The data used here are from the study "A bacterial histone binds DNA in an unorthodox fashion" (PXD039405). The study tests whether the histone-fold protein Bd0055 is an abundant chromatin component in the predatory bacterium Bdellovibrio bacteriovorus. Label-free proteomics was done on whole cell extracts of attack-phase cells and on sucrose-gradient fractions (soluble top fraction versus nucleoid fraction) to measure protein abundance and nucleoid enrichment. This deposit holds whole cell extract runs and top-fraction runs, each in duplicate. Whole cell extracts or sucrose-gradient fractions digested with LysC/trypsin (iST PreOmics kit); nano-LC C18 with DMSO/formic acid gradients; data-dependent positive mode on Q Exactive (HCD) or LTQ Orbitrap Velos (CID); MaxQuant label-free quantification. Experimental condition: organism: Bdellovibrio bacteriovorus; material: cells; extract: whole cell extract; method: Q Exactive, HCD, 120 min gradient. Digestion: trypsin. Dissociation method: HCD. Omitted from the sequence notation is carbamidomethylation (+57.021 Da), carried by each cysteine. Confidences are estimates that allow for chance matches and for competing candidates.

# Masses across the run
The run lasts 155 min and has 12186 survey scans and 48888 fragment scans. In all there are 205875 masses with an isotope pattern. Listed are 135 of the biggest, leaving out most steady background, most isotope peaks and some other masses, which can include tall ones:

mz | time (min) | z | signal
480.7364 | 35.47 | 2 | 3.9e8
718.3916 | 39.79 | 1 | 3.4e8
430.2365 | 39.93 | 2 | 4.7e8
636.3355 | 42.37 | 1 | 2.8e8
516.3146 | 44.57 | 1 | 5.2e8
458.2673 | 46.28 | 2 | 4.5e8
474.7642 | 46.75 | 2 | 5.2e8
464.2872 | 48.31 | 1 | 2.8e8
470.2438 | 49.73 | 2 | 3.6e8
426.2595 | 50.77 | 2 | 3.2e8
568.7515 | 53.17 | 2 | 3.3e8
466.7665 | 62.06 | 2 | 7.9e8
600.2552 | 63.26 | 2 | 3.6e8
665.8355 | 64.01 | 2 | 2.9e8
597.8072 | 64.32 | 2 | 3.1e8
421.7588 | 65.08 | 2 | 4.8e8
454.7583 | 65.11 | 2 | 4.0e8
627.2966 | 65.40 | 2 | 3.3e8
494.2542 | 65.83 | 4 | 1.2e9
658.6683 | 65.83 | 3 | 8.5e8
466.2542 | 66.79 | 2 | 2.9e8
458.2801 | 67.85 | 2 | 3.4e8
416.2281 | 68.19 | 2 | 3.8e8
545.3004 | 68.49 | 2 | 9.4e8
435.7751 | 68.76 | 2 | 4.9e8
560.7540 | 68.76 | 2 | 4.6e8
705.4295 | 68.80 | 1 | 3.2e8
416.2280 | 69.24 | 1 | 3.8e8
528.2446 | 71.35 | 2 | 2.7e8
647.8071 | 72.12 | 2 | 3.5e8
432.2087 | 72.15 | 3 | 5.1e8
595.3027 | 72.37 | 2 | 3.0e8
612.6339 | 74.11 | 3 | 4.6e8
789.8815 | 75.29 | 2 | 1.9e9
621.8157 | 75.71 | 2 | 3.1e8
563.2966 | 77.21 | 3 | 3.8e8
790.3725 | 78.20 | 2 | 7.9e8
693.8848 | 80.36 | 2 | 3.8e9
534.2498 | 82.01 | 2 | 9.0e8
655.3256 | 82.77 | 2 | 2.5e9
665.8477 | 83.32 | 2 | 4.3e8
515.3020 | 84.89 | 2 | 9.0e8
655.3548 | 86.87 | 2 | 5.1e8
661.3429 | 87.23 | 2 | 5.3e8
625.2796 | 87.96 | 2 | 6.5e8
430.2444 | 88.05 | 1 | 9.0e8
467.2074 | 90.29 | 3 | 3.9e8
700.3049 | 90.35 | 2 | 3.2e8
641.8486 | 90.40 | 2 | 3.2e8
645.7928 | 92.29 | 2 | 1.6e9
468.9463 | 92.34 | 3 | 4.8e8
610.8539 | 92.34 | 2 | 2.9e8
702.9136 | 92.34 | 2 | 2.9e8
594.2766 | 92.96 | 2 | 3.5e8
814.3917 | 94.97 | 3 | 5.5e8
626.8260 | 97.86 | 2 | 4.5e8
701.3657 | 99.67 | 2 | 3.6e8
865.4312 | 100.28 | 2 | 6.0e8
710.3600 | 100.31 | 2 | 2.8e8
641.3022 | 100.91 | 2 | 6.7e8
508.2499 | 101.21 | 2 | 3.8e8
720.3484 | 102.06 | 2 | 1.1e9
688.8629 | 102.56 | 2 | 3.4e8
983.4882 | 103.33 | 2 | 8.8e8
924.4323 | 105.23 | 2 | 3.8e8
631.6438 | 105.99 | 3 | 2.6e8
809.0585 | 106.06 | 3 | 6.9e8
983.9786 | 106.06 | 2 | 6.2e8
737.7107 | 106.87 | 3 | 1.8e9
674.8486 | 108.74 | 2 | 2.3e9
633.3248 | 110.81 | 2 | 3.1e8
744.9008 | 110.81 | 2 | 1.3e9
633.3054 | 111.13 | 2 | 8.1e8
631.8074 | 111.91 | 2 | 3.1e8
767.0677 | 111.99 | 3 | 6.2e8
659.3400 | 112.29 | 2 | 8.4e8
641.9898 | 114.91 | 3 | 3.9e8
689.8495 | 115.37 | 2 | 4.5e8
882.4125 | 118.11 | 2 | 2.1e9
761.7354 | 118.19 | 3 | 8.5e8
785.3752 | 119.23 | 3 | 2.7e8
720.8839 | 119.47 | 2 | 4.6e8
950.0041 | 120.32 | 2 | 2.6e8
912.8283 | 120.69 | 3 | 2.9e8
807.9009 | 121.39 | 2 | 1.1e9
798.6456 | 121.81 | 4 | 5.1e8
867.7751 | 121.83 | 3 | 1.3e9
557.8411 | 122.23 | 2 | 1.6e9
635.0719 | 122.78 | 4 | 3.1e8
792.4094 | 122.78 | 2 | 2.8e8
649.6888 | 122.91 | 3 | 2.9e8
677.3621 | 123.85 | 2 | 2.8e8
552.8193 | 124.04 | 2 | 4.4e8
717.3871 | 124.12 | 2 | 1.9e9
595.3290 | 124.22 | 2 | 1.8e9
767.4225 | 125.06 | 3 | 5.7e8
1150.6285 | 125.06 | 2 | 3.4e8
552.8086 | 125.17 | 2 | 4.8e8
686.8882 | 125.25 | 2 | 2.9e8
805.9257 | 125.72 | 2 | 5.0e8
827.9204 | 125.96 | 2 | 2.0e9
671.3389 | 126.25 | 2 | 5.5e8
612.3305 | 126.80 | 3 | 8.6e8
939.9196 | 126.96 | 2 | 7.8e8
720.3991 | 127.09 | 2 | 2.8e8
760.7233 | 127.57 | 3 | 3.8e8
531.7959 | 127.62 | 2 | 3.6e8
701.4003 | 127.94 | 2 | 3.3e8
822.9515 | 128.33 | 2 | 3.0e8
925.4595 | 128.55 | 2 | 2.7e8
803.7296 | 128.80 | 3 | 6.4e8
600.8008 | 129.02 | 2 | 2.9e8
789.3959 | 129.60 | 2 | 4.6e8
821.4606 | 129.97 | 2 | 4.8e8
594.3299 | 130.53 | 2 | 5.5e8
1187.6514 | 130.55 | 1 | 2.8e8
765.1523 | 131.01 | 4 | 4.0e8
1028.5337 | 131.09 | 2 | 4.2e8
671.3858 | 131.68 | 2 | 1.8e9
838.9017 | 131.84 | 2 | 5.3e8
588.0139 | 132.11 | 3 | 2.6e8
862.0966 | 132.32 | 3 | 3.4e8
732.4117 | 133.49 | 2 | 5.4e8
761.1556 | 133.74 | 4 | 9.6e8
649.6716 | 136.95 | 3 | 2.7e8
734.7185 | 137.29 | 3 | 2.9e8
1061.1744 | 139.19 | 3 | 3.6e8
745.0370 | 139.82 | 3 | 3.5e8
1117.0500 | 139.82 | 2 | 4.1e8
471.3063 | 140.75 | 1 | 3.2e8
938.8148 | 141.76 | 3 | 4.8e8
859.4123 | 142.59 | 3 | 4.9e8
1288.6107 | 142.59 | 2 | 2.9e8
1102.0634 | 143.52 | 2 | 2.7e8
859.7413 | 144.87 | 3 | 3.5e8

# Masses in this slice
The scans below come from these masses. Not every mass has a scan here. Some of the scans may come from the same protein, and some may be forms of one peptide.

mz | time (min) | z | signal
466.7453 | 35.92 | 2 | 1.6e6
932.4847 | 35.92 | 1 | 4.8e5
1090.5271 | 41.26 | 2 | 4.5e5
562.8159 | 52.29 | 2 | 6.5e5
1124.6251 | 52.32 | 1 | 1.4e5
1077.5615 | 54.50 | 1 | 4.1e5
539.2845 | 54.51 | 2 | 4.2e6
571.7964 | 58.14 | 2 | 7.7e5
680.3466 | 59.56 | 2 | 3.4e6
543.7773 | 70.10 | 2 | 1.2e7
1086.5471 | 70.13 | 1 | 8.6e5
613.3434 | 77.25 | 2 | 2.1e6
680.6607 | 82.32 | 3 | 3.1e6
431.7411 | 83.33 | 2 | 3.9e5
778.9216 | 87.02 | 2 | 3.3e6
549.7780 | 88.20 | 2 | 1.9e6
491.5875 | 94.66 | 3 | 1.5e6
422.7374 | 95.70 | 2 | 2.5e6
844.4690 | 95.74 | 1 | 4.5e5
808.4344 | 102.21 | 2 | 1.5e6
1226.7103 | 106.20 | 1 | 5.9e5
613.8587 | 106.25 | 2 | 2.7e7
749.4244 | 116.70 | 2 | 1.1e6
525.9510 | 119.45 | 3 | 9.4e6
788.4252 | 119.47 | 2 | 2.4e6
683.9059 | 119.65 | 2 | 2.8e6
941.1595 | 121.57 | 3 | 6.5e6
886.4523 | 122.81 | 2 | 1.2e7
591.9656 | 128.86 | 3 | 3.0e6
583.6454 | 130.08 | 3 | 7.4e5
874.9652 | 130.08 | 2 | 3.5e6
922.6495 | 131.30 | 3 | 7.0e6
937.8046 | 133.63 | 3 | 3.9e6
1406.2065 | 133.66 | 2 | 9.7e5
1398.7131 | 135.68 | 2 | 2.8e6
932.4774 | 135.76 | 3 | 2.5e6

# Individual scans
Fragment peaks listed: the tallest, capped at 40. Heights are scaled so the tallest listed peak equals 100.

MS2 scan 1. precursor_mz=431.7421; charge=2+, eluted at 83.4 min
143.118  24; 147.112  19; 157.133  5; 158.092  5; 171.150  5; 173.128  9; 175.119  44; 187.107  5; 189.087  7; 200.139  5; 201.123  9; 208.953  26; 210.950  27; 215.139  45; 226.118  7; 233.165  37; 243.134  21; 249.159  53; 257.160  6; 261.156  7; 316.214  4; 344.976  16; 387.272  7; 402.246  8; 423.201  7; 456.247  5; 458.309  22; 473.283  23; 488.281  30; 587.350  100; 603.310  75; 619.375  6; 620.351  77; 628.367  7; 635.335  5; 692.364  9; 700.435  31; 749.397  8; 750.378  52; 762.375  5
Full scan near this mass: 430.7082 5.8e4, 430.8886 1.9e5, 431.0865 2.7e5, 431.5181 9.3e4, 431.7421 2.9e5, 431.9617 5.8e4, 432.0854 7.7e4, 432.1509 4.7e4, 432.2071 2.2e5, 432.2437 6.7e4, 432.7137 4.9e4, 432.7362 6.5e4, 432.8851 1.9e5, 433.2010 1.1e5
Peak identities: y(1) +R at 175.119 | y(3) +IN at 402.246 | y(4) +A at 473.283 | y(5) +F at 620.351 | y(6) +E at 749.397 | b(2) +LE at 243.134 | y(1)-NH3 at 158.092 | a(2) at 215.139
Rank 1: LEFAINR - 99%
Likely interfering peptide: YLEALVR (2+, m/z 432.25): y(3) at 387.272 | y(4) at 458.309 | y(5) at 587.350 | y(6) at 700.435

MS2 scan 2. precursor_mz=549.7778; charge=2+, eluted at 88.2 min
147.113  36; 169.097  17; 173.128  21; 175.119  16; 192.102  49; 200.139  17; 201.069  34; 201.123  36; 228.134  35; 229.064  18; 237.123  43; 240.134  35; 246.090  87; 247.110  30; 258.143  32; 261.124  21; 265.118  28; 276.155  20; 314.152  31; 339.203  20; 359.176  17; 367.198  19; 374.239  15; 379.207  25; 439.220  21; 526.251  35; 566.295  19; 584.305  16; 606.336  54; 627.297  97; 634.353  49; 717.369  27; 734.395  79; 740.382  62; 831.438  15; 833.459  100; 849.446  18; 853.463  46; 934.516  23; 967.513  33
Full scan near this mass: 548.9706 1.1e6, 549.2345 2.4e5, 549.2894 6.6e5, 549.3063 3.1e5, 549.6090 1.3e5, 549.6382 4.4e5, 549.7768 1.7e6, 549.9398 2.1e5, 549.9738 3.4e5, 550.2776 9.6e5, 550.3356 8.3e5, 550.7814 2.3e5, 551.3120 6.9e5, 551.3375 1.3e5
Peak identities: y(1) +K at 147.113 | y(2) +E at 276.155 | y(3) +Y at 439.220 | y(4) +S at 526.251 | y(5) +T at 627.297 | y(5)++ at 314.152 | y(6) +L at 740.382 | y(7) +L at 853.463 | y(8) +N at 967.513 | b(2) +MN at 246.090 | b(3) +L at 359.176 | y(2)-H2O at 258.143 | b(2)-NH3 at 229.064
Rank 1: MNLLTSYEK - 99%
Likely interfering peptide: YTVQNLGFR (2+, m/z 549.29): y(1) at 175.119 | b(2) at 265.118 | y(3) at 379.207 | y(5) at 606.336 | y(6) at 734.395 | y(7) at 833.459 | y(8) at 934.516

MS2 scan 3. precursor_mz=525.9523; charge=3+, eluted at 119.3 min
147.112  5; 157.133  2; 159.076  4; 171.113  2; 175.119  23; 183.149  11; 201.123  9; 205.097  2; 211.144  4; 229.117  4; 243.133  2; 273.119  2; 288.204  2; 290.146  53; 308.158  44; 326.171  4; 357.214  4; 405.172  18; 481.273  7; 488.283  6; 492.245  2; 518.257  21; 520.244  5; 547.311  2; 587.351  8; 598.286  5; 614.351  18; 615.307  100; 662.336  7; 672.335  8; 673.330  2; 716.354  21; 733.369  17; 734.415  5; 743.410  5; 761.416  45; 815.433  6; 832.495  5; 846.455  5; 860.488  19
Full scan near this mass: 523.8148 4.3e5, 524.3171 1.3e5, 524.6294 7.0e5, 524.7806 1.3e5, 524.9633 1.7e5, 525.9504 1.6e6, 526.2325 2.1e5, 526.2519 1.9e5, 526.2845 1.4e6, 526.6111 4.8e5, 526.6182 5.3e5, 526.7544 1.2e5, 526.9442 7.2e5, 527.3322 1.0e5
Peak identities: y(1) +R at 175.119 | y(2) +D at 290.146 | y(3) +D at 405.172 | y(4) +L at 518.257 | y(5) +P at 615.307 | y(5)++ at 308.158 | y(6) +T at 716.354 | y(7) +V at 815.433 | b(3) +KLD at 357.214 | b(6) +LSG at 614.351 | b(7) +F at 761.416 | b(8) +V at 860.488 | b(9)++ +T at 481.273 | y(2)-NH3 at 273.119 | y(5)-NH3 at 598.286 | b(7)-H2O at 743.410 | a(8) at 832.495 | internal PL-CO at 183.149 | internal LS at 201.123 | internal GF at 205.097 | internal PL at 211.144 | internal LD at 229.117 | internal PLD at 326.171
Rank 1: KLDLSGFVTPLDDR - 99%
Likely interfering peptide: GTFGVAQAIADSEAIK (3+, m/z 526.61): y(1) at 147.112 | b(2) at 159.076 | y(5) at 547.311 | y(6) at 662.336 | y(7) at 733.369 | y(8) at 846.455

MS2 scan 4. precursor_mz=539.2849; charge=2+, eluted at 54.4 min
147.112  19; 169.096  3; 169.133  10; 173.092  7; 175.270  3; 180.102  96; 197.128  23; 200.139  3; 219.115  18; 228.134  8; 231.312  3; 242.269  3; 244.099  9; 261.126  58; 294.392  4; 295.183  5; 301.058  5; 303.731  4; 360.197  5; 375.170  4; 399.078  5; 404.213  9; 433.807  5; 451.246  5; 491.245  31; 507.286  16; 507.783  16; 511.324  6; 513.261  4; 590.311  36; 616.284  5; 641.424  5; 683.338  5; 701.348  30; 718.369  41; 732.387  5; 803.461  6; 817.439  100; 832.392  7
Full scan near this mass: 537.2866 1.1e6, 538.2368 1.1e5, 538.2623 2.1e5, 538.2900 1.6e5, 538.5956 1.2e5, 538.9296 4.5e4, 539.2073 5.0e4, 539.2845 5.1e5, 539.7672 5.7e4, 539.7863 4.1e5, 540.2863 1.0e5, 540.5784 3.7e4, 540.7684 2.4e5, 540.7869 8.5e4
Peak identities: y(1) +K at 147.112 | y(4) +GAE at 404.213 | y(5) +S at 491.245 | y(6) +V at 590.311 | y(7) +Q at 718.369 | y(8) +V at 817.439 | b(2) +LM(ox) at 261.126 | b(3) +V at 360.197 | y(7)-NH3 at 701.348 | b(2)-CH4SO at 197.128 | precursor-CH4SO++ at 507.286 | internal VQ-CO at 200.139 | internal VQ at 228.134 | internal M(ox)VQ at 375.170 | precursor-CH4SO++ isotope at 507.783
Rank 1: LM(ox)VQVSGAEK - 99%

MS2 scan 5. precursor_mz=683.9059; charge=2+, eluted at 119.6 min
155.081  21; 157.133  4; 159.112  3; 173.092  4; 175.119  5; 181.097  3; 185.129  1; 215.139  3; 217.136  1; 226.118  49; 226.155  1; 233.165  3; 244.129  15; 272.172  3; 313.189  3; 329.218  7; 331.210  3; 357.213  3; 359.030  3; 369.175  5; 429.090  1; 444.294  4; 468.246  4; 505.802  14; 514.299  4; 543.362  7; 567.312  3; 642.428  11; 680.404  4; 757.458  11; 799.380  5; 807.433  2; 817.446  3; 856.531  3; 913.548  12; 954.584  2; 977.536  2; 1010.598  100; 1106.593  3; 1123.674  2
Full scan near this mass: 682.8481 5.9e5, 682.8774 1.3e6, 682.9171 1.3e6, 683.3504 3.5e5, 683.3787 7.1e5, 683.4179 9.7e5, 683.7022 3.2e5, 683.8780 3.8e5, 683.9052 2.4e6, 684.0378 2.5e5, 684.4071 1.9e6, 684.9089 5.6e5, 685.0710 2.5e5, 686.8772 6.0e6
Peak identities: y(1) +R at 175.119 | y(3) +VG at 331.210 | y(4) +I at 444.294 | y(5) +V at 543.362 | y(6) +V at 642.428 | y(7) +D at 757.458 | y(8) +V at 856.531 | y(9) +G at 913.548 | y(10) +P at 1010.598 | y(10)++ at 505.802 | y(11) +L at 1123.674 | b(2) +AT at 173.092 | b(3) +A at 244.129 | b(4) +L at 357.213 | b(2)-H2O at 155.081 | b(3)-H2O at 226.118 | a(4) at 329.218 | internal AL-CO at 157.133 | internal AL at 185.129 | internal PGVD at 369.175 | internal PGVDV at 468.246 | internal PGVDVV at 567.312
Rank 1: ATALPGVDVVIVGR - 99%

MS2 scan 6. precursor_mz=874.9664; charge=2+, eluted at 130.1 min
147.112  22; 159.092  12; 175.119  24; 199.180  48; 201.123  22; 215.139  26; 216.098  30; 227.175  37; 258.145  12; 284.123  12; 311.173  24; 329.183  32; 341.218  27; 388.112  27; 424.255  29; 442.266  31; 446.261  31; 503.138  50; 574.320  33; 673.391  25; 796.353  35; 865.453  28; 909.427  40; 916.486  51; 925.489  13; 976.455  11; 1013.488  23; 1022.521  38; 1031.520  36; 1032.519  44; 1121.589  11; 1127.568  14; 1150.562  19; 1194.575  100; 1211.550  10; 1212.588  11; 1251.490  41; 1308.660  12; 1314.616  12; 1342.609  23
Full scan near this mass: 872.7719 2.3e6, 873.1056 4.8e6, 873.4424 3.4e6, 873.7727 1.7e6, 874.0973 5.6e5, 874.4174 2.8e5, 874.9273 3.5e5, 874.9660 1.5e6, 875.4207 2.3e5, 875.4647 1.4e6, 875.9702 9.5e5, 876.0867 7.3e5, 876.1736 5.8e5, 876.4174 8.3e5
Peak identities: y(1) +K at 147.112 | y(4) +AVE at 446.261 | y(5) +Q at 574.320 | y(6) +V at 673.391 | y(8) +GW at 916.486 | y(9) +D at 1031.520 | y(10) +Y at 1194.575 | b(2) +LL at 227.175 | b(3) +N at 341.218 | b(4) +T at 442.266 | y(2)-H2O at 258.145 | b(4)-H2O at 424.255 | a(2) at 199.180 | internal TL at 215.139 | internal NT at 216.098 | internal LNT-H2O at 311.173 | internal LNT at 329.183 | imm(W) at 159.092 | y(9) isotope at 1032.519
Rank 1: LLNTLYDGWVQAVEK - 99%

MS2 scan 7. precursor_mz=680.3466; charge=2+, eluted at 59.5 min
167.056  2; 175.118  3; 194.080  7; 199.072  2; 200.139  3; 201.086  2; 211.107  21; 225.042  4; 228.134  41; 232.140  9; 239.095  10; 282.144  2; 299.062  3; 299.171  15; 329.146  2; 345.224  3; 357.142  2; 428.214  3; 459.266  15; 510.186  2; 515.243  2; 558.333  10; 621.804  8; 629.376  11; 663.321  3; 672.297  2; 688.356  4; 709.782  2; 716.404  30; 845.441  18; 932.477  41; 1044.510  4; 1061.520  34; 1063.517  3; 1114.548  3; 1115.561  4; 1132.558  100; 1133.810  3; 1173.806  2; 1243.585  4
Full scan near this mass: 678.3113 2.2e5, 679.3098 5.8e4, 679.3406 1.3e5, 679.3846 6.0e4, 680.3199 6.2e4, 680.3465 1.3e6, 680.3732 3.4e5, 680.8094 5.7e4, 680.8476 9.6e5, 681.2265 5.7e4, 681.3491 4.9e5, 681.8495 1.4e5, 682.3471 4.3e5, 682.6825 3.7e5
Peak identities: y(1) +R at 175.118 | y(2) +G at 232.140 | y(3) +I at 345.224 | y(4) +N at 459.266 | y(5) +V at 558.333 | y(6) +A at 629.376 | y(7) +S at 716.404 | y(8) +E at 845.441 | y(9) +S at 932.477 | y(10) +E at 1061.520 | y(11) +A at 1132.558 | b(2) +VQ at 228.134 | b(3) +A at 299.171 | b(4) +E at 428.214 | b(5) +S at 515.243 | y(11)-H2O at 1114.548 | y(12)-NH3 at 1243.585 | y(12)-H2O++ at 621.804 | b(2)-NH3 at 211.107 | b(3)-NH3 at 282.144 | a(2) at 200.139 | internal AE at 201.086 | internal QAE at 329.146 | y(11)-H2O isotope at 1115.561
Rank 1: VQAESESAVNIGR - 99%

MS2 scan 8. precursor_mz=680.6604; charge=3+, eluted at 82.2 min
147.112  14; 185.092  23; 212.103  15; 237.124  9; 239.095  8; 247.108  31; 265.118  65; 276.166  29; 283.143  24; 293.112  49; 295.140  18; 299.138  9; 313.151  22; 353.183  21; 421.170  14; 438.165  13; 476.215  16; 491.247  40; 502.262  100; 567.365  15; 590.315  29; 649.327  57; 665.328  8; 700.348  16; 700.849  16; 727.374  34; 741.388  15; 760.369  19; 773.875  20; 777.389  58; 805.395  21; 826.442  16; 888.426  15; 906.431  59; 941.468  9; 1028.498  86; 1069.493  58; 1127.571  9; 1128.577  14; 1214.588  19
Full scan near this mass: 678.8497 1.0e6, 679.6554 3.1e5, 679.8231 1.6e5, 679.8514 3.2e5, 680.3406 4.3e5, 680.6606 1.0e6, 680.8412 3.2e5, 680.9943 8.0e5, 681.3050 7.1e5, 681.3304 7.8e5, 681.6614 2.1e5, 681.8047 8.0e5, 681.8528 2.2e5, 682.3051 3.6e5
Peak identities: y(1) +K at 147.112 | y(5) at 491.247 | y(6) +V at 590.315 | y(7) +H at 727.374 | y(8) +V at 826.442 | y(9) +D at 941.468 | y(10) +S at 1028.498 | y(11) +V at 1127.571 | y(12) +S at 1214.588 | y(14)++ +AN at 700.348 | y(15)++ +F at 773.875 | y(5)-H2O++ at 237.124 | b(3)-H2O at 212.103 | b(4)-H2O at 313.151 | b(5)-H2O at 476.215 | y(14)++ isotope at 700.849
Rank 1: AGTTYFANSVSDVHVGESAK - 99%
Likely interfering peptide: EYYEQFPETR (2+, m/z 681.30): y(2) at 276.166 | b(2) at 293.112 | y(4) at 502.262 | y(5) at 649.327 | y(6) at 777.389 | y(7) at 906.431 | y(8) at 1069.493

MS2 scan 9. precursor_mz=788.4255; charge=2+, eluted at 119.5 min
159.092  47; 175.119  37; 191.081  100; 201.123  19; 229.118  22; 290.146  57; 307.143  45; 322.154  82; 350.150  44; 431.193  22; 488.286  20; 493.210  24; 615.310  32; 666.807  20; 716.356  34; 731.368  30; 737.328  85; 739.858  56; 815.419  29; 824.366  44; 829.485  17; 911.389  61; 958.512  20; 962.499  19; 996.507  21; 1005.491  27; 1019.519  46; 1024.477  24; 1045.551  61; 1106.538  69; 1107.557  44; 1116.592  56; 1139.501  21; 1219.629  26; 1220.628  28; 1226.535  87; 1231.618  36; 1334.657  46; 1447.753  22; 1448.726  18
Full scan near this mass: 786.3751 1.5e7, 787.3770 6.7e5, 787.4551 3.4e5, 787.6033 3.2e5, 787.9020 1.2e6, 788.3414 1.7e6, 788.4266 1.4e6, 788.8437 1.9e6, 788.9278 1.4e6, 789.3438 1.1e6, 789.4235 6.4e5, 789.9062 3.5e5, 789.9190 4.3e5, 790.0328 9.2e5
The same neutral mass as scan 3, in a different charge state and at about the same time. Recurring here: scan 3's y(1), y(2), y(5), y(6) and y(7).
Peak identities: y(1) +R at 175.119 | y(2) +D at 290.146 | y(5) +PLD at 615.310 | y(6) +T at 716.356 | y(7) +V at 815.419 | y(8) +F at 962.499 | y(9) +G at 1019.519 | y(10) +S at 1106.538 | y(11) +L at 1219.629 | y(12) +D at 1334.657 | y(13) +L at 1447.753 | y(11) isotope at 1220.628
Rank 1: KLDLSGFVTPLDDR - 99%
Likely interfering peptide: YWSDLSSPFADCK (2+, m/z 788.34): y(2) at 307.143 | b(2) at 350.150 | y(4) at 493.210 | y(6) at 737.328 | y(7) at 824.366 | y(8) at 911.389 | y(9) at 1024.477 | y(10) at 1139.501 | y(11) at 1226.535

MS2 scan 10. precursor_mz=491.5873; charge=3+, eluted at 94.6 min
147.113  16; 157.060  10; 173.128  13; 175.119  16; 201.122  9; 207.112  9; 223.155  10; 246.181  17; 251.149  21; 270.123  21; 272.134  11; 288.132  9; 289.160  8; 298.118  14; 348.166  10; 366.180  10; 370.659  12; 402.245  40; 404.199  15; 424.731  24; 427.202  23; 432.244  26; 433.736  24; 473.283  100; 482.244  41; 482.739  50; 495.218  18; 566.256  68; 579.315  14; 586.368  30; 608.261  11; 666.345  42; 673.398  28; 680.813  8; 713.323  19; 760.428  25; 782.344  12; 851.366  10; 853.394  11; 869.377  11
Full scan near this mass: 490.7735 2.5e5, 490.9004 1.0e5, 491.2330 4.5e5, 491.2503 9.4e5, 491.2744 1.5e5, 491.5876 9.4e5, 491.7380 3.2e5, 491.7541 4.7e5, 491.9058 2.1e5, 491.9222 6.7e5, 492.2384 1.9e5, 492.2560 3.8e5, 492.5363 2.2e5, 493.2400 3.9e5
Peak identities: y(1) +R at 175.119 | y(2) +N at 289.160 | y(3) +L at 402.245 | y(4) +A at 473.283 | y(5) +L at 586.368 | y(6) +S at 673.398 | y(7) +S at 760.428 | b(2) +HL at 251.149 | b(3) +D at 366.180 | b(4) +E at 495.218 | b(5) +A at 566.256 | b(6) +F at 713.323 | y(2)-NH3 at 272.134 | b(3)-H2O at 348.166 | b(7)-H2O at 782.344 | b(8)-H2O at 869.377 | a(2) at 223.155 | internal SL-CO at 173.128 | internal SL at 201.122
Rank 1: HLDEAFSSLALNR - 99%

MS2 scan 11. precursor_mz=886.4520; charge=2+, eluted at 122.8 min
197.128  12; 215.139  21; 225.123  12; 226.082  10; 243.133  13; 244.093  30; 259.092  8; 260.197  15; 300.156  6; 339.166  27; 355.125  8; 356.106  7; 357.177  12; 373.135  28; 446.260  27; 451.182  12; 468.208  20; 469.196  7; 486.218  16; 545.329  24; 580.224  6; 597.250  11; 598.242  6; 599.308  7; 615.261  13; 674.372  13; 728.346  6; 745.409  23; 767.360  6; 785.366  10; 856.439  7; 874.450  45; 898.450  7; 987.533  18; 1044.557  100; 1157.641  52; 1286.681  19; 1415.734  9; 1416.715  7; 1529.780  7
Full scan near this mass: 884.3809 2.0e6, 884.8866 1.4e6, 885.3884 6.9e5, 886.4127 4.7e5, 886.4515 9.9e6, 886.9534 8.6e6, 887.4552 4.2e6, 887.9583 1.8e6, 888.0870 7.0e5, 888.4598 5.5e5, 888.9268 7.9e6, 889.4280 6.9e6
Peak identities: y(2) +LK at 260.197 | y(4) +GE at 446.260 | y(5) +V at 545.329 | y(6) +E at 674.372 | y(7) +A at 745.409 | y(8) +E at 874.450 | y(9) +I at 987.533 | y(10) +G at 1044.557 | y(11) +L at 1157.641 | y(12) +E at 1286.681 | y(13) +E at 1415.734 | y(14) +N at 1529.780 | b(2) +EL at 243.133 | b(3) +N at 357.177 | b(4) +E at 486.218 | b(5) +E at 615.261 | b(6) +L at 728.346 | b(7) +G at 785.366 | b(8) +I at 898.450 | y(8)-H2O at 856.439 | b(2)-H2O at 225.123 | b(3)-H2O at 339.166 | b(4)-H2O at 468.208 | b(4)-NH3 at 469.196 | b(5)-H2O at 597.250 | b(7)-H2O at 767.360 | a(2) at 215.139 | internal NE-H2O at 226.082 | internal NE at 244.093 | internal EE at 259.092 | internal ELG at 300.156 | internal NEE-H2O at 355.125 | internal NEE at 373.135
Rank 1: ELNEELGIEAEVGELK - 99%

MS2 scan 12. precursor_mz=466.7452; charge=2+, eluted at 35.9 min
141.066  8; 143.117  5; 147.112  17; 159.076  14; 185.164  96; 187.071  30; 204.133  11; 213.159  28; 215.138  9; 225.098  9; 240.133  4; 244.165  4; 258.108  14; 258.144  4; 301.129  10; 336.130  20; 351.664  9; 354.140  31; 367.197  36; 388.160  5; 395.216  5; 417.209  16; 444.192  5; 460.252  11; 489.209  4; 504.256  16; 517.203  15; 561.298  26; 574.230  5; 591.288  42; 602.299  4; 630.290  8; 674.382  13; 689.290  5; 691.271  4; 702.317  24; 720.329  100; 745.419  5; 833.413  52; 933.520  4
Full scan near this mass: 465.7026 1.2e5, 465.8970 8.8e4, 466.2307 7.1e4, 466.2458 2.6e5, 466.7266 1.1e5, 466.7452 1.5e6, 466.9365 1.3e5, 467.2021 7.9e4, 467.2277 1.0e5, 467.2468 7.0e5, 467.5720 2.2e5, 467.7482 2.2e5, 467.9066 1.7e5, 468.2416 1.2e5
Peak identities: y(1) +K at 147.112 | y(2) +G at 204.133 | y(3) +Y at 367.197 | y(4) +H at 504.256 | y(5) +S at 591.288 | y(6) +E at 720.329 | y(7) +L at 833.413 | y(7)++ at 417.209 | b(2) +VL at 213.159 | y(6)-H2O at 702.317 | y(6)-H2O++ at 351.664 | a(2) at 185.164 | internal SH at 225.098 | internal HY at 301.129 | internal ESH-H2O at 336.130 | internal ESH at 354.140 | internal SHY at 388.160 | internal ESHY at 517.203
Rank 1: VLESHYGK - 99%

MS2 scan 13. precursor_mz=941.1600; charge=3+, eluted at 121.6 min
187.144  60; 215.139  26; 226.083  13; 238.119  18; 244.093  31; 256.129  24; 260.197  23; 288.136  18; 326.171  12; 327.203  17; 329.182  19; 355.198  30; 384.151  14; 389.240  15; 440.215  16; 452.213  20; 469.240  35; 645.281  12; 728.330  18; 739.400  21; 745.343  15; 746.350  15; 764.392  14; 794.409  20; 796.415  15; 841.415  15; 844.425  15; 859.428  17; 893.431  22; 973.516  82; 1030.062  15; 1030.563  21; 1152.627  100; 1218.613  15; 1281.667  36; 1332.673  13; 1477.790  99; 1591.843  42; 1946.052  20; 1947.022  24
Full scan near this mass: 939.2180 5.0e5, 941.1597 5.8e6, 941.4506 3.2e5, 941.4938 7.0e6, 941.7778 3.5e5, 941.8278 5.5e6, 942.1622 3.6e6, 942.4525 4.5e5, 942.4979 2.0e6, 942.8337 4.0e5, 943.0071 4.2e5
Peak identities: y(2) +IK at 260.197 | y(3) +E at 389.240 | y(10) at 1152.627 | y(11) +E at 1281.667 | y(13) +PV at 1477.790 | y(13)++ at 739.400 | y(14) +N at 1591.843 | y(14)++ at 796.415 | y(18) at 1946.052 | y(19)++ +L at 1030.062 | b(2) +TL at 215.139 | b(3) +N at 329.182 | b(4)-H2O at 440.215 | b(7)-H2O at 745.343 | b(8)-NH3 at 859.428 | a(2) at 187.144 | internal NE-H2O at 226.083 | internal PSA-H2O at 238.119 | internal NE at 244.093 | internal PSA at 256.129 | internal PVE at 326.171 | internal PSAV at 355.198 | internal PSAVN at 469.240 | y(19)++ isotope at 1030.563
Rank 1: TLNEGTFLPSAVNPVEPSHETLVEIK - 90%

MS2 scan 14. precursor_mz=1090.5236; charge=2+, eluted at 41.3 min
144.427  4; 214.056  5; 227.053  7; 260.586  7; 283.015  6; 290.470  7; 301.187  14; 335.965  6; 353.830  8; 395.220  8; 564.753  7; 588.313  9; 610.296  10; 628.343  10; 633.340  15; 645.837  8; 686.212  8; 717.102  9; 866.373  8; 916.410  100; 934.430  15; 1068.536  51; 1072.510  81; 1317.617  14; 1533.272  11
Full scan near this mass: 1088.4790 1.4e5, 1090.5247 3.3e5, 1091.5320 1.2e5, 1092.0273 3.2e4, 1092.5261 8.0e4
Peak identities: none
Rank 1: unassigned

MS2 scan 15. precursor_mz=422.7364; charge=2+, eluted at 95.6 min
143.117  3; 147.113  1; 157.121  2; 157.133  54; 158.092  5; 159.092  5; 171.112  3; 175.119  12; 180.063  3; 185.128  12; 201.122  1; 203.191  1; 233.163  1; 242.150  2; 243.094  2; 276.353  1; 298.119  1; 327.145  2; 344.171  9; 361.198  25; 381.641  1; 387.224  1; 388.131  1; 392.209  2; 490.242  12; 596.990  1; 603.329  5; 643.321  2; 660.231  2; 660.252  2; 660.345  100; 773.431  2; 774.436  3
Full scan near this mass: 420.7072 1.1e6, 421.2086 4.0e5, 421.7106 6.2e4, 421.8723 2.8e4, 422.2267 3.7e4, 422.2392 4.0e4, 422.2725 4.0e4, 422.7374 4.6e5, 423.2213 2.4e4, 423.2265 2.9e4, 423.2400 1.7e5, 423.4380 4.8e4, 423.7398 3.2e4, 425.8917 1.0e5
Peak identities: y(1) +R at 175.119 | y(2) +W at 361.198 | y(3) +E at 490.242 | y(4) +L at 603.329 | y(5) +G at 660.345 | y(6) +L at 773.431 | y(6)++ at 387.224 | b(2) +AL at 185.128 | b(3) +G at 242.150 | y(1)-NH3 at 158.092 | y(2)-NH3 at 344.171 | y(5)-NH3 at 643.321 | a(2) at 157.133 | internal LG-CO at 143.117 | internal LG at 171.112 | imm(W) at 159.092
Rank 1: ALGLEWR - 99%

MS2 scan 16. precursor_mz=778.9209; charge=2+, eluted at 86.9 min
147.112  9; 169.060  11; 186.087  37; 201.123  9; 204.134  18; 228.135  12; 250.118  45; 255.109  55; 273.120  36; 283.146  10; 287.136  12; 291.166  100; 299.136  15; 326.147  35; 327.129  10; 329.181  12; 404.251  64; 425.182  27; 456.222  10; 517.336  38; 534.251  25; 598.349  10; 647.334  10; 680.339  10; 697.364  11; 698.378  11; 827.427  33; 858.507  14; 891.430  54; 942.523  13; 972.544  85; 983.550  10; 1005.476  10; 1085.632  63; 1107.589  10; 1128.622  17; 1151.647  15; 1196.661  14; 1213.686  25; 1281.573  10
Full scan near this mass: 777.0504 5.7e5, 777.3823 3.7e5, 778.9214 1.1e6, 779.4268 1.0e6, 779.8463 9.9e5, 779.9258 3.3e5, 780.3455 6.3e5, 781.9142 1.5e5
Peak identities: y(1) +K at 147.112 | y(2) +G at 204.134 | y(3) +S at 291.166 | y(4) +L at 404.251 | y(5) +L at 517.336 | y(8) +NNL at 858.507 | y(9) +N at 972.544 | y(10) +L at 1085.632 | y(11) +Q at 1213.686 | b(2) +AN at 186.087 | b(3) +S at 273.120 | y(11)-NH3 at 1196.661 | y(11)-H2O++ at 598.349 | b(2)-NH3 at 169.060 | b(3)-H2O at 255.109 | b(4)-H2O at 326.147 | b(4)-NH3 at 327.129 | internal LS at 201.123 | internal LN at 228.135 | internal SAQ at 287.136 | internal LNNN at 456.222
Rank 1: ANSAQLNNNLLLSGK - 99%

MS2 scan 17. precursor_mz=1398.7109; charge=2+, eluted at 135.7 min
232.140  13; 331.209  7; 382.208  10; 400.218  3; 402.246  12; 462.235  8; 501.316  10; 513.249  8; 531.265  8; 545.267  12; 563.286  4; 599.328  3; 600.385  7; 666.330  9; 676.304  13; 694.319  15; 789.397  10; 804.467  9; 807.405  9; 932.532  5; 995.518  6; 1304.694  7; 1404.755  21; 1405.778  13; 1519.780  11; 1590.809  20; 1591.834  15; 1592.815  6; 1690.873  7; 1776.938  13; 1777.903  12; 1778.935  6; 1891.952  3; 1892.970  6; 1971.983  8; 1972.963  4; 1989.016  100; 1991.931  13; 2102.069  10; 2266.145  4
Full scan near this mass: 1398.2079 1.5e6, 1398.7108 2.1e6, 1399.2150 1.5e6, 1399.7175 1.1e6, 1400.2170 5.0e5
Peak identities: y(2) +GR at 232.140 | y(3) +V at 331.209 | y(4) +A at 402.246 | y(5) +V at 501.316 | y(6) +V at 600.385 | y(8) +GF at 804.467 | y(9) +Q at 932.532 | y(14) at 1404.755 | y(15) +D at 1519.780 | y(16) +A at 1590.809 | y(18) +SV at 1776.938 | y(19) +D at 1891.952 | y(20) +P at 1989.016 | y(21) +I at 2102.069 | b(6) at 531.265 | b(7) +Y at 694.319 | b(8) +I at 807.405 | b(20) at 1991.931 | y(20)-NH3 at 1971.983 | b(6)-H2O at 513.249 | b(7)-H2O at 676.304 | b(8)-H2O at 789.397 | a(7) at 666.330 | y(19) isotope at 1892.970
Rank 1: MTAGGLYIPDSVADTSGNLQGFVVAVGR with an M+1 precursor - 99%

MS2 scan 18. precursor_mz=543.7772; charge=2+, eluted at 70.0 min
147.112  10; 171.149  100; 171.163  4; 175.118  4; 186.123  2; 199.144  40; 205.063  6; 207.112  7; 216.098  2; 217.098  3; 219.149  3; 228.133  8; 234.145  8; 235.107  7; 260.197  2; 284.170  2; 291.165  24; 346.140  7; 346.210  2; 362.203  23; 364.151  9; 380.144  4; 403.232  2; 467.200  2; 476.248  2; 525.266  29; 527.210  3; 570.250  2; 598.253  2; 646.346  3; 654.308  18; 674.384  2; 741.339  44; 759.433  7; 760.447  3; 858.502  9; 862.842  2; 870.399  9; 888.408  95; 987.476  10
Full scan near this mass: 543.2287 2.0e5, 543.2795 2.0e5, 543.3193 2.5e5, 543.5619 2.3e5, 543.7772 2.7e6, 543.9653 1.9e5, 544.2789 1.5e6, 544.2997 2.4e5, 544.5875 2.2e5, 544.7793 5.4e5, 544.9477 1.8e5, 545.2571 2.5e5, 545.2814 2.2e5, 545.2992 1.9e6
Peak identities: y(1) +K at 147.112 | y(2) +S at 234.145 | y(3) +G at 291.165 | y(4) +A at 362.203 | y(5) +Y at 525.266 | y(6) +E at 654.308 | y(7) +S at 741.339 | y(8) +F at 888.408 | y(9) +V at 987.476 | b(2) +VV at 199.144 | b(3) +F at 346.210 | y(8)-H2O at 870.399 | a(2) at 171.149 | internal FS-CO at 207.112 | internal AGS at 216.098 | internal FS-H2O at 217.098 | internal FS at 235.107 | internal FSE-H2O at 346.140 | internal FSE at 364.151 | internal SEY at 380.144 | internal FSEY at 527.210
Rank 1: VVFSEYAGSK - 99%

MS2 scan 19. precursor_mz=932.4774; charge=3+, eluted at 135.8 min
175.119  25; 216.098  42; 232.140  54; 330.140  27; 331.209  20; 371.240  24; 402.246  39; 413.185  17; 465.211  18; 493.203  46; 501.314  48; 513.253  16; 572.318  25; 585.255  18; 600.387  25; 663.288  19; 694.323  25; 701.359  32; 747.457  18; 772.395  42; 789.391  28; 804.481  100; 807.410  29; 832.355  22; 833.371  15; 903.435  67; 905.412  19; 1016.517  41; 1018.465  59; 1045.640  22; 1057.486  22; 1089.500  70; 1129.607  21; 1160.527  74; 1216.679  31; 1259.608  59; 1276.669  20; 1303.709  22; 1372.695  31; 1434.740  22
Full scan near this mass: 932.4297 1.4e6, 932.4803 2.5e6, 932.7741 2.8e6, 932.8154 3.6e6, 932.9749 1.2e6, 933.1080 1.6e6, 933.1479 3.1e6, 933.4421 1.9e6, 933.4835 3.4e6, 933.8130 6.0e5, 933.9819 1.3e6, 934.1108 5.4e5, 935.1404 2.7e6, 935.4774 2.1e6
Peak identities: y(1) +R at 175.119 | y(2) +G at 232.140 | y(3) +V at 331.209 | y(4) +A at 402.246 | y(5) +V at 501.314 | y(6) +V at 600.387 | y(7) +F at 747.457 | y(8) +G at 804.481 | y(12) at 1216.679 | y(13) +S at 1303.709 | b(7) at 694.323 | b(8) +I at 807.410 | b(6)-H2O at 513.253 | b(8)-H2O at 789.391 | internal PDSVAD at 585.255
Rank 1: MTAGGLYIPDSVADTSGNLQGFVVAVGR - 90%

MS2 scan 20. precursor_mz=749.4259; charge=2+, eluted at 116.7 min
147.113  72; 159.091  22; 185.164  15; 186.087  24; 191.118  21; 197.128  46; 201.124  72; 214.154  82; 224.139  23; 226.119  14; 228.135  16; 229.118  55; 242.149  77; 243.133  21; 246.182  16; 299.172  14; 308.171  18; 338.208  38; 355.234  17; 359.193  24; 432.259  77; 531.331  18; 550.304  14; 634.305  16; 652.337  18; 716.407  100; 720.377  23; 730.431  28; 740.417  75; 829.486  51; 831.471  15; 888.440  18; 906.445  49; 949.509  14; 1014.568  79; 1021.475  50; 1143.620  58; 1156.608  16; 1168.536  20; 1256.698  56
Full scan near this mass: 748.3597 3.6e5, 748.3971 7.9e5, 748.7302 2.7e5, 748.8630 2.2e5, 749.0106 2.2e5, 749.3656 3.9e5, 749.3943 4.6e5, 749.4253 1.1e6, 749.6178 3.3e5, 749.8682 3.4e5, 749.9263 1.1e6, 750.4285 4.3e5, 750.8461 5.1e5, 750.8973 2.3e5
Peak identities: y(1) +K at 147.113 | y(2) +V at 246.182 | y(3) +W at 432.259 | y(4) +V at 531.331 | y(6) +GQ at 716.407 | y(7) +I at 829.486 | y(9) +GQ at 1014.568 | y(10) +E at 1143.620 | y(11) +L at 1256.698 | b(2) +QL at 242.149 | b(3) +L at 355.234 | b(2)-H2O at 224.139 | b(3)-NH3 at 338.208 | b(6)-NH3 at 652.337 | b(9)-H2O at 949.509 | a(2) at 214.154 | precursor-H2O++ at 740.417 | internal GQ at 186.087 | internal QV at 228.135 | internal LE at 243.133 | internal GQI at 299.172 | imm(W) at 159.091
Rank 1: QLLEGQIGQVWVK - 99%

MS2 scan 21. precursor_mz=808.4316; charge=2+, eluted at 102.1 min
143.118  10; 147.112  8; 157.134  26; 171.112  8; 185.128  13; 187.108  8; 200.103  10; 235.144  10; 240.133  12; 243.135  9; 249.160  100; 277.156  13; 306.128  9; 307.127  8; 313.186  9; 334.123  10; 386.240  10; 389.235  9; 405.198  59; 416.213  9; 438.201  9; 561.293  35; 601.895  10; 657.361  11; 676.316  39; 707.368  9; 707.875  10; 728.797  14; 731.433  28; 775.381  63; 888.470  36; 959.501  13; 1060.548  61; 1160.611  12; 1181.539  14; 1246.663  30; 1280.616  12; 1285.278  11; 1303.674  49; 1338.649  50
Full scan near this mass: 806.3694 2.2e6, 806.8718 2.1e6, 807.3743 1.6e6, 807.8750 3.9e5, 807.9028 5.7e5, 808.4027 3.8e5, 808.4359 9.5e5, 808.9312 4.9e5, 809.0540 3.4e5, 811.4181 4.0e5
Peak identities: y(3) +KEE at 405.198 | y(5) +GV at 561.293 | y(6) +D at 676.316 | y(7) +V at 775.381 | y(8) +I at 888.470 | y(9) +A at 959.501 | y(10) +T at 1060.548 | y(12) +SV at 1246.663 | y(13) +G at 1303.674 | b(2) +LA at 185.128 | b(3) +Q at 313.186 | b(7) at 657.361 | y(14)-H2O++ at 707.368 | a(2) at 157.134 | internal SV at 187.108 | internal AQ at 200.103 | y(14)-H2O++ isotope at 707.875
Rank 1: LAQGSVTAIVDGVKEE - 99%

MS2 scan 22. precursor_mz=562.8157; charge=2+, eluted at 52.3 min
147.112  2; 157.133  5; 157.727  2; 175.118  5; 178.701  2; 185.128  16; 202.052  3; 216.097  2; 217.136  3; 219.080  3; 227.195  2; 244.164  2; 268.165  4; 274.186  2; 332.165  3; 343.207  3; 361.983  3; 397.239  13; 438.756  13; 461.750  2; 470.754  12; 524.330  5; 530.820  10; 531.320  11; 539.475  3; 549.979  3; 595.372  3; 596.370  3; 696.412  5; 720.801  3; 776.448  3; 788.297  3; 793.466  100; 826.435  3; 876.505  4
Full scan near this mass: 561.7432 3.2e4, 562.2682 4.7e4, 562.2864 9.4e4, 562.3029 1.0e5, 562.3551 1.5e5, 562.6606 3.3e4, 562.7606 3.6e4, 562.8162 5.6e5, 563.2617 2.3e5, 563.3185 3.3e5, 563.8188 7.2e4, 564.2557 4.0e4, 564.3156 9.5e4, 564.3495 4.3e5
Peak identities: y(1) +R at 175.118 | y(2) +V at 274.186 | y(4) +HL at 524.330 | y(5) +A at 595.372 | y(6) +T at 696.412 | y(7) +P at 793.466 | y(7)++ at 397.239 | y(8)++ +M(ox) at 470.754 | b(2) +IA at 185.128 | b(3) +M(ox) at 332.165 | y(7)-NH3 at 776.448 | y(8)-CH4SO at 876.505 | y(8)-CH4SO++ at 438.756 | y(8)-H2O++ at 461.750 | b(3)-CH4SO at 268.165 | a(2) at 157.133 | internal AM(ox) at 219.080
Rank 1: IAM(ox)PTAHLVR - 99%

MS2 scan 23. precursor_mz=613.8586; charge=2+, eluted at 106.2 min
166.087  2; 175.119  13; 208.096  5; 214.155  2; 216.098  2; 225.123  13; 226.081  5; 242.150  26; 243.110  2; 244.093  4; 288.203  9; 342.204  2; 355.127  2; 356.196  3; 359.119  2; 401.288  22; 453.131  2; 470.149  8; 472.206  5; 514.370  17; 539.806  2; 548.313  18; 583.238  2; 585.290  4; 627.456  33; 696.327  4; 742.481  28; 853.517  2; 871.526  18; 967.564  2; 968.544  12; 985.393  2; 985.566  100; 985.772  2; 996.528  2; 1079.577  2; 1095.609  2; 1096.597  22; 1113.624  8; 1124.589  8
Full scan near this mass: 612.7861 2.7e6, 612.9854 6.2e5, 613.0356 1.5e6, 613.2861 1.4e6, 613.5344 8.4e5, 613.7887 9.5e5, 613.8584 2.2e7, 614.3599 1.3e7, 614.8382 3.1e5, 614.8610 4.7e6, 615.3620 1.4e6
Peak identities: y(1) +R at 175.119 | y(2) +L at 288.203 | y(3) +I at 401.288 | y(4) +I at 514.370 | y(5) +L at 627.456 | y(6) +D at 742.481 | y(7) +E at 871.526 | y(8) +N at 985.566 | y(9) +Q at 1113.624 | b(2) +IQ at 242.150 | b(3) +N at 356.196 | y(7)-H2O at 853.517 | y(8)-H2O at 967.564 | y(8)-NH3 at 968.544 | y(9)-H2O at 1095.609 | y(9)-NH3 at 1096.597 | y(9)-H2O++ at 548.313 | b(2)-NH3 at 225.123 | b(5)-NH3 at 583.238 | b(6)-NH3 at 696.327 | a(2) at 214.155 | internal NE-CO at 216.098 | internal NE-H2O at 226.081 | internal QN at 243.110 | internal NE at 244.093 | internal DLI at 342.204 | internal NED at 359.119 | internal NEDL at 472.206
Rank 1: IQNEDLIILR - 99%

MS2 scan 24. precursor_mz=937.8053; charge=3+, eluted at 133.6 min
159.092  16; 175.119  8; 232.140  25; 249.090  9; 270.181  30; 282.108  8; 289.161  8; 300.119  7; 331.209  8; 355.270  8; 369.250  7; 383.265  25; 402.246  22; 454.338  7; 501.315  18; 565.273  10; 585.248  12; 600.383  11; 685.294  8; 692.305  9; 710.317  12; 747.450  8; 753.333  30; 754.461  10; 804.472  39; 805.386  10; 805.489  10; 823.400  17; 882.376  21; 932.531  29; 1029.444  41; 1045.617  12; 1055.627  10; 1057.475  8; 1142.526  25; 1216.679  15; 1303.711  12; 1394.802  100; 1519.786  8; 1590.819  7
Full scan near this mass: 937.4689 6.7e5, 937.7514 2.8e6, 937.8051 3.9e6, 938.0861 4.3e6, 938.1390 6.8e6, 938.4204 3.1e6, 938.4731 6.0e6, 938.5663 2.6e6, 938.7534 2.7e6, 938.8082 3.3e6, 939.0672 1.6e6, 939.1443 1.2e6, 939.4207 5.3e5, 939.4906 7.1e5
Compared with scan 19, the neutral mass is about 15.98 Da heavier. The peaks in common include scan 19's y(3), y(4), y(5), y(6), y(7), y(8), y(12) and y(13). Moved by the same mass: scan 19's b(7) to 710.317, b(8) to 823.400.
Peak identities: y(1) +R at 175.119 | y(2) +G at 232.140 | y(3) +V at 331.209 | y(4) +A at 402.246 | y(5) +V at 501.315 | y(6) +V at 600.383 | y(7) +F at 747.450 | y(8) +G at 804.472 | y(9) +Q at 932.531 | y(10) +L at 1045.617 | y(12) +GN at 1216.679 | y(13) +S at 1303.711 | y(15) +DT at 1519.786 | y(16) +A at 1590.819 | b(2) +M(ox)T at 249.090 | b(7) at 710.317 | b(8) +I at 823.400 | b(7)-H2O at 692.305 | b(8)-H2O at 805.386 | internal VVA at 270.181 | internal PDS-H2O at 282.108 | internal PDS at 300.119 | internal VVAV at 369.250 | internal PDSVAD at 585.248
Rank 1: M(ox)TAGGLYIPDSVADTSGNLQGFVVAVGR - 99%
Likely interfering peptide: TGWTSSTPALENM(ox)NYLFEGMFENR (3+, m/z 937.75): y(2) at 289.161 | y(4) at 565.273 | y(6) at 753.333 | y(7) at 882.376 | y(8) at 1029.444 | y(9) at 1142.526

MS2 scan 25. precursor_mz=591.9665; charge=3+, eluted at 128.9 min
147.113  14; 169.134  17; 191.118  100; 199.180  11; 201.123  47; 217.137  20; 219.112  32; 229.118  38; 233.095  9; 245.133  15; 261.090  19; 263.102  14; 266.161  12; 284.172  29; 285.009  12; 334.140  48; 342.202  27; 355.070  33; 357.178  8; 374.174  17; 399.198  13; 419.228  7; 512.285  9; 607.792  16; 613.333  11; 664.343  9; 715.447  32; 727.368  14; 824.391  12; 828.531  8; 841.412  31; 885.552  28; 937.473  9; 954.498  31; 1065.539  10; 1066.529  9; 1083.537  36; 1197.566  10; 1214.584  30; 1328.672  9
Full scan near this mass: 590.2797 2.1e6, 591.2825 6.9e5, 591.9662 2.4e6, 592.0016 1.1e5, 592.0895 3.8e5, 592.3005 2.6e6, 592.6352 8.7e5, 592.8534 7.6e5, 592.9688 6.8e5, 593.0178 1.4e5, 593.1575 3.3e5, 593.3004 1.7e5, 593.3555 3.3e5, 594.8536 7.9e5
Peak identities: y(1) +K at 147.113 | y(2) +H at 284.172 | y(3) +D at 399.198 | y(4) +L at 512.285 | y(5) +T at 613.333 | y(6) +N at 727.368 | y(7) +N at 841.412 | y(8) +L at 954.498 | y(9) +E at 1083.537 | y(10) +M at 1214.584 | y(10)++ at 607.792 | y(11)++ +I at 664.343 | b(2) +AF at 219.112 | b(3) +D at 334.140 | y(2)-H2O at 266.161 | y(7)-NH3 at 824.391 | y(8)-NH3 at 937.473 | y(9)-H2O at 1065.539 | y(9)-NH3 at 1066.529 | y(10)-NH3 at 1197.566 | a(2) at 191.118 | internal DI-CO at 201.123 | internal IM-CO at 217.137 | internal DI at 229.118 | internal ME-CO at 233.095 | internal IM at 245.133 | internal ME at 261.090 | internal FD at 263.102 | internal DII at 342.202 | internal IME at 374.174
Rank 1: AFDIIMELNNTLDHK - 99%
Likely interfering peptide: DAIGIGLLSVAR (2+, m/z 592.85): b(4) at 357.178 | y(7) at 715.447 | y(8) at 828.531 | y(9) at 885.552

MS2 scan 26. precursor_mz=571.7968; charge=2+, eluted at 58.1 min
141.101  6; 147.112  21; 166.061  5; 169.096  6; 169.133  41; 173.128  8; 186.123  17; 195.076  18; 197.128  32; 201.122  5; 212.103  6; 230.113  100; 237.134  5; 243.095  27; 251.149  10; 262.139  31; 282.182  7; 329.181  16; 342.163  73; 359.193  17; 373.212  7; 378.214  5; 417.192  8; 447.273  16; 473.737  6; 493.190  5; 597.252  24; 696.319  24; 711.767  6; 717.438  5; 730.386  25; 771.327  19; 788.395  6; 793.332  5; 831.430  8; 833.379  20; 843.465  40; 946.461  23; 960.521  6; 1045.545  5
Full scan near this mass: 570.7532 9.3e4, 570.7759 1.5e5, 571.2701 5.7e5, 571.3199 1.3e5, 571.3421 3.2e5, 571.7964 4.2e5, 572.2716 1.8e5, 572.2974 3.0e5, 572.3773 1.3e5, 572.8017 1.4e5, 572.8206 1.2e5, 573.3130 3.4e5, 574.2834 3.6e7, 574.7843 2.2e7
Peak identities: none
Rank 1: unidentified

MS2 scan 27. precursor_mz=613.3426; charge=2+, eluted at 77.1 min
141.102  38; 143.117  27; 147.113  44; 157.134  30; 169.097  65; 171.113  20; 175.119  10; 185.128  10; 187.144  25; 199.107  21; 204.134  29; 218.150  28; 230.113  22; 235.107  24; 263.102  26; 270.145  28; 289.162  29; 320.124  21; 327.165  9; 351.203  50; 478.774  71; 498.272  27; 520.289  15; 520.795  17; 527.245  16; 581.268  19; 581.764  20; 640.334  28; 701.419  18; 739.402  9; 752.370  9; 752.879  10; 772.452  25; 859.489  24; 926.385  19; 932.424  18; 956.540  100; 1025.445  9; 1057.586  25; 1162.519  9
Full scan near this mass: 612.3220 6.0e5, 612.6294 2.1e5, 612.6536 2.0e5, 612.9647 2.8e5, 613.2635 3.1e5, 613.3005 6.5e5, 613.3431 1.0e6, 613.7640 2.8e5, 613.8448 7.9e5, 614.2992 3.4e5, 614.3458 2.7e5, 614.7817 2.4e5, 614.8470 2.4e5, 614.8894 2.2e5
Peak identities: y(1) +K at 147.113 | y(2) +A at 218.150 | y(7) at 701.419 | y(8) +A at 772.452 | y(9) +S at 859.489 | y(10) +P at 956.540 | y(10)++ at 478.774 | y(11) +T at 1057.586 | b(2) +AP at 169.097 | b(3) +T at 270.145 | y(11)-H2O++ at 520.289 | a(2) at 141.102 | internal VA-CO at 143.117 | internal VA at 171.113 | internal PT at 199.107 | internal SAA at 230.113 | internal PSAA at 327.165 | internal PSAAAE at 527.245 | y(11)-H2O++ isotope at 520.795
Rank 1: APTPSAAAELVAK - 99%

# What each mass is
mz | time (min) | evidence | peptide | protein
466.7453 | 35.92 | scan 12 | VLESHYGK | sufD
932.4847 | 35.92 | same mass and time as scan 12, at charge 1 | VLESHYGK | sufD
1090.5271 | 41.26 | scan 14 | unassigned | -
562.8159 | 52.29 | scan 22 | IAM(ox)PTAHLVR | groES
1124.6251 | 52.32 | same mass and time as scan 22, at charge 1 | IAM(ox)PTAHLVR | groES
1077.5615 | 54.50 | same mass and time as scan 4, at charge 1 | LM(ox)VQVSGAEK | groES
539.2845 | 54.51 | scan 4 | LM(ox)VQVSGAEK | groES
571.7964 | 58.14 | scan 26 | unassigned | -
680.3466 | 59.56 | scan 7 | VQAESESAVNIGR | sufD
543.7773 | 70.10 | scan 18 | VVFSEYAGSK | groES
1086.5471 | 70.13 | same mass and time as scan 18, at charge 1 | VVFSEYAGSK | groES
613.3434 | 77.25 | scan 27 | APTPSAAAELVAK | xseA
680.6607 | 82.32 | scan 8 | AGTTYFANSVSDVHVGESAK | sufD
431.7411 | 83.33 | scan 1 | LEFAINR | xseA
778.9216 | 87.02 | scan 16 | ANSAQLNNNLLLSGK | sufD
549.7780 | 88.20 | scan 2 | MNLLTSYEK | sufD
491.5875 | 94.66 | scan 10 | HLDEAFSSLALNR | sufD
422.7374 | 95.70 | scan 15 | ALGLEWR | mutT
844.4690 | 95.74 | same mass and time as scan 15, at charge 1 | ALGLEWR | mutT
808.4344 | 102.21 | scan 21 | LAQGSVTAIVDGVKEE | xseA
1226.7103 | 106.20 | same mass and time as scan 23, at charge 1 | IQNEDLIILR | groES
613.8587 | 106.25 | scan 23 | IQNEDLIILR | groES
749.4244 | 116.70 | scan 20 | QLLEGQIGQVWVK | xseA
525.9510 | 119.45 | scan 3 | KLDLSGFVTPLDDR | groES
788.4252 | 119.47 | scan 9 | KLDLSGFVTPLDDR | groES
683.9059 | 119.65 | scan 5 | ATALPGVDVVIVGR | xseA
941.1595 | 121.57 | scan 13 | TLNEGTFLPSAVNPVEPSHETLVEIK | sufD
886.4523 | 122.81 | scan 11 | ELNEELGIEAEVGELK | mutT
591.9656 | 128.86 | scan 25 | AFDIIMELNNTLDHK | fliS
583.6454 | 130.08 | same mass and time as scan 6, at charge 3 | LLNTLYDGWVQAVEK | fliS
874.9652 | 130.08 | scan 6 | LLNTLYDGWVQAVEK | fliS
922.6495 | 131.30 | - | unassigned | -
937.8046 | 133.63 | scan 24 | M(ox)TAGGLYIPDSVADTSGNLQGFVVAVGR | groES
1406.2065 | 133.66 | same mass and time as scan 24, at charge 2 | M(ox)TAGGLYIPDSVADTSGNLQGFVVAVGR | groES
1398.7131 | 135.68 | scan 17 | MTAGGLYIPDSVADTSGNLQGFVVAVGR with an M+1 precursor | groES
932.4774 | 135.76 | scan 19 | MTAGGLYIPDSVADTSGNLQGFVVAVGR | groES

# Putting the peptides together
- Scans 1, 5, 20, 21 and 27: 5 peptides of Exodeoxyribonuclease 7 large subunit (xseA, Q6MR97). These scans cover residues 46-58, 217-230, 278-290, 349-355 and 453-468 of its 468 residues.
- Scans 2, 7, 8, 10, 12, 13 and 16: 7 peptides of Transport protein involved in the [Fe-S] cluster assembly (sufD, Q6MRA4). These scans cover residues 1-9, 51-76, 179-206, 212-224, 320-334 and 407-419 of its 419 residues.
- Scans 3, 4, 9, 17, 18, 19, 22, 23 and 24: 6 peptides of Co-chaperonin GroES (groES, Q6MI28). These scans cover residues 106-115, 122-173, 193-202 and 205-214 of its 224 residues.
- Scans 6 and 25: 2 peptides of Flagellar secretion chaperone FliS (fliS, Q6MQ70). These scans cover residues 56-70 and 108-122 of its 136 residues.
- Scans 11 and 15: 2 peptides of 8-oxo-dGTP diphosphatase (mutT, Q6MPX4). These scans cover residues 70-85 and 146-152 of its 153 residues.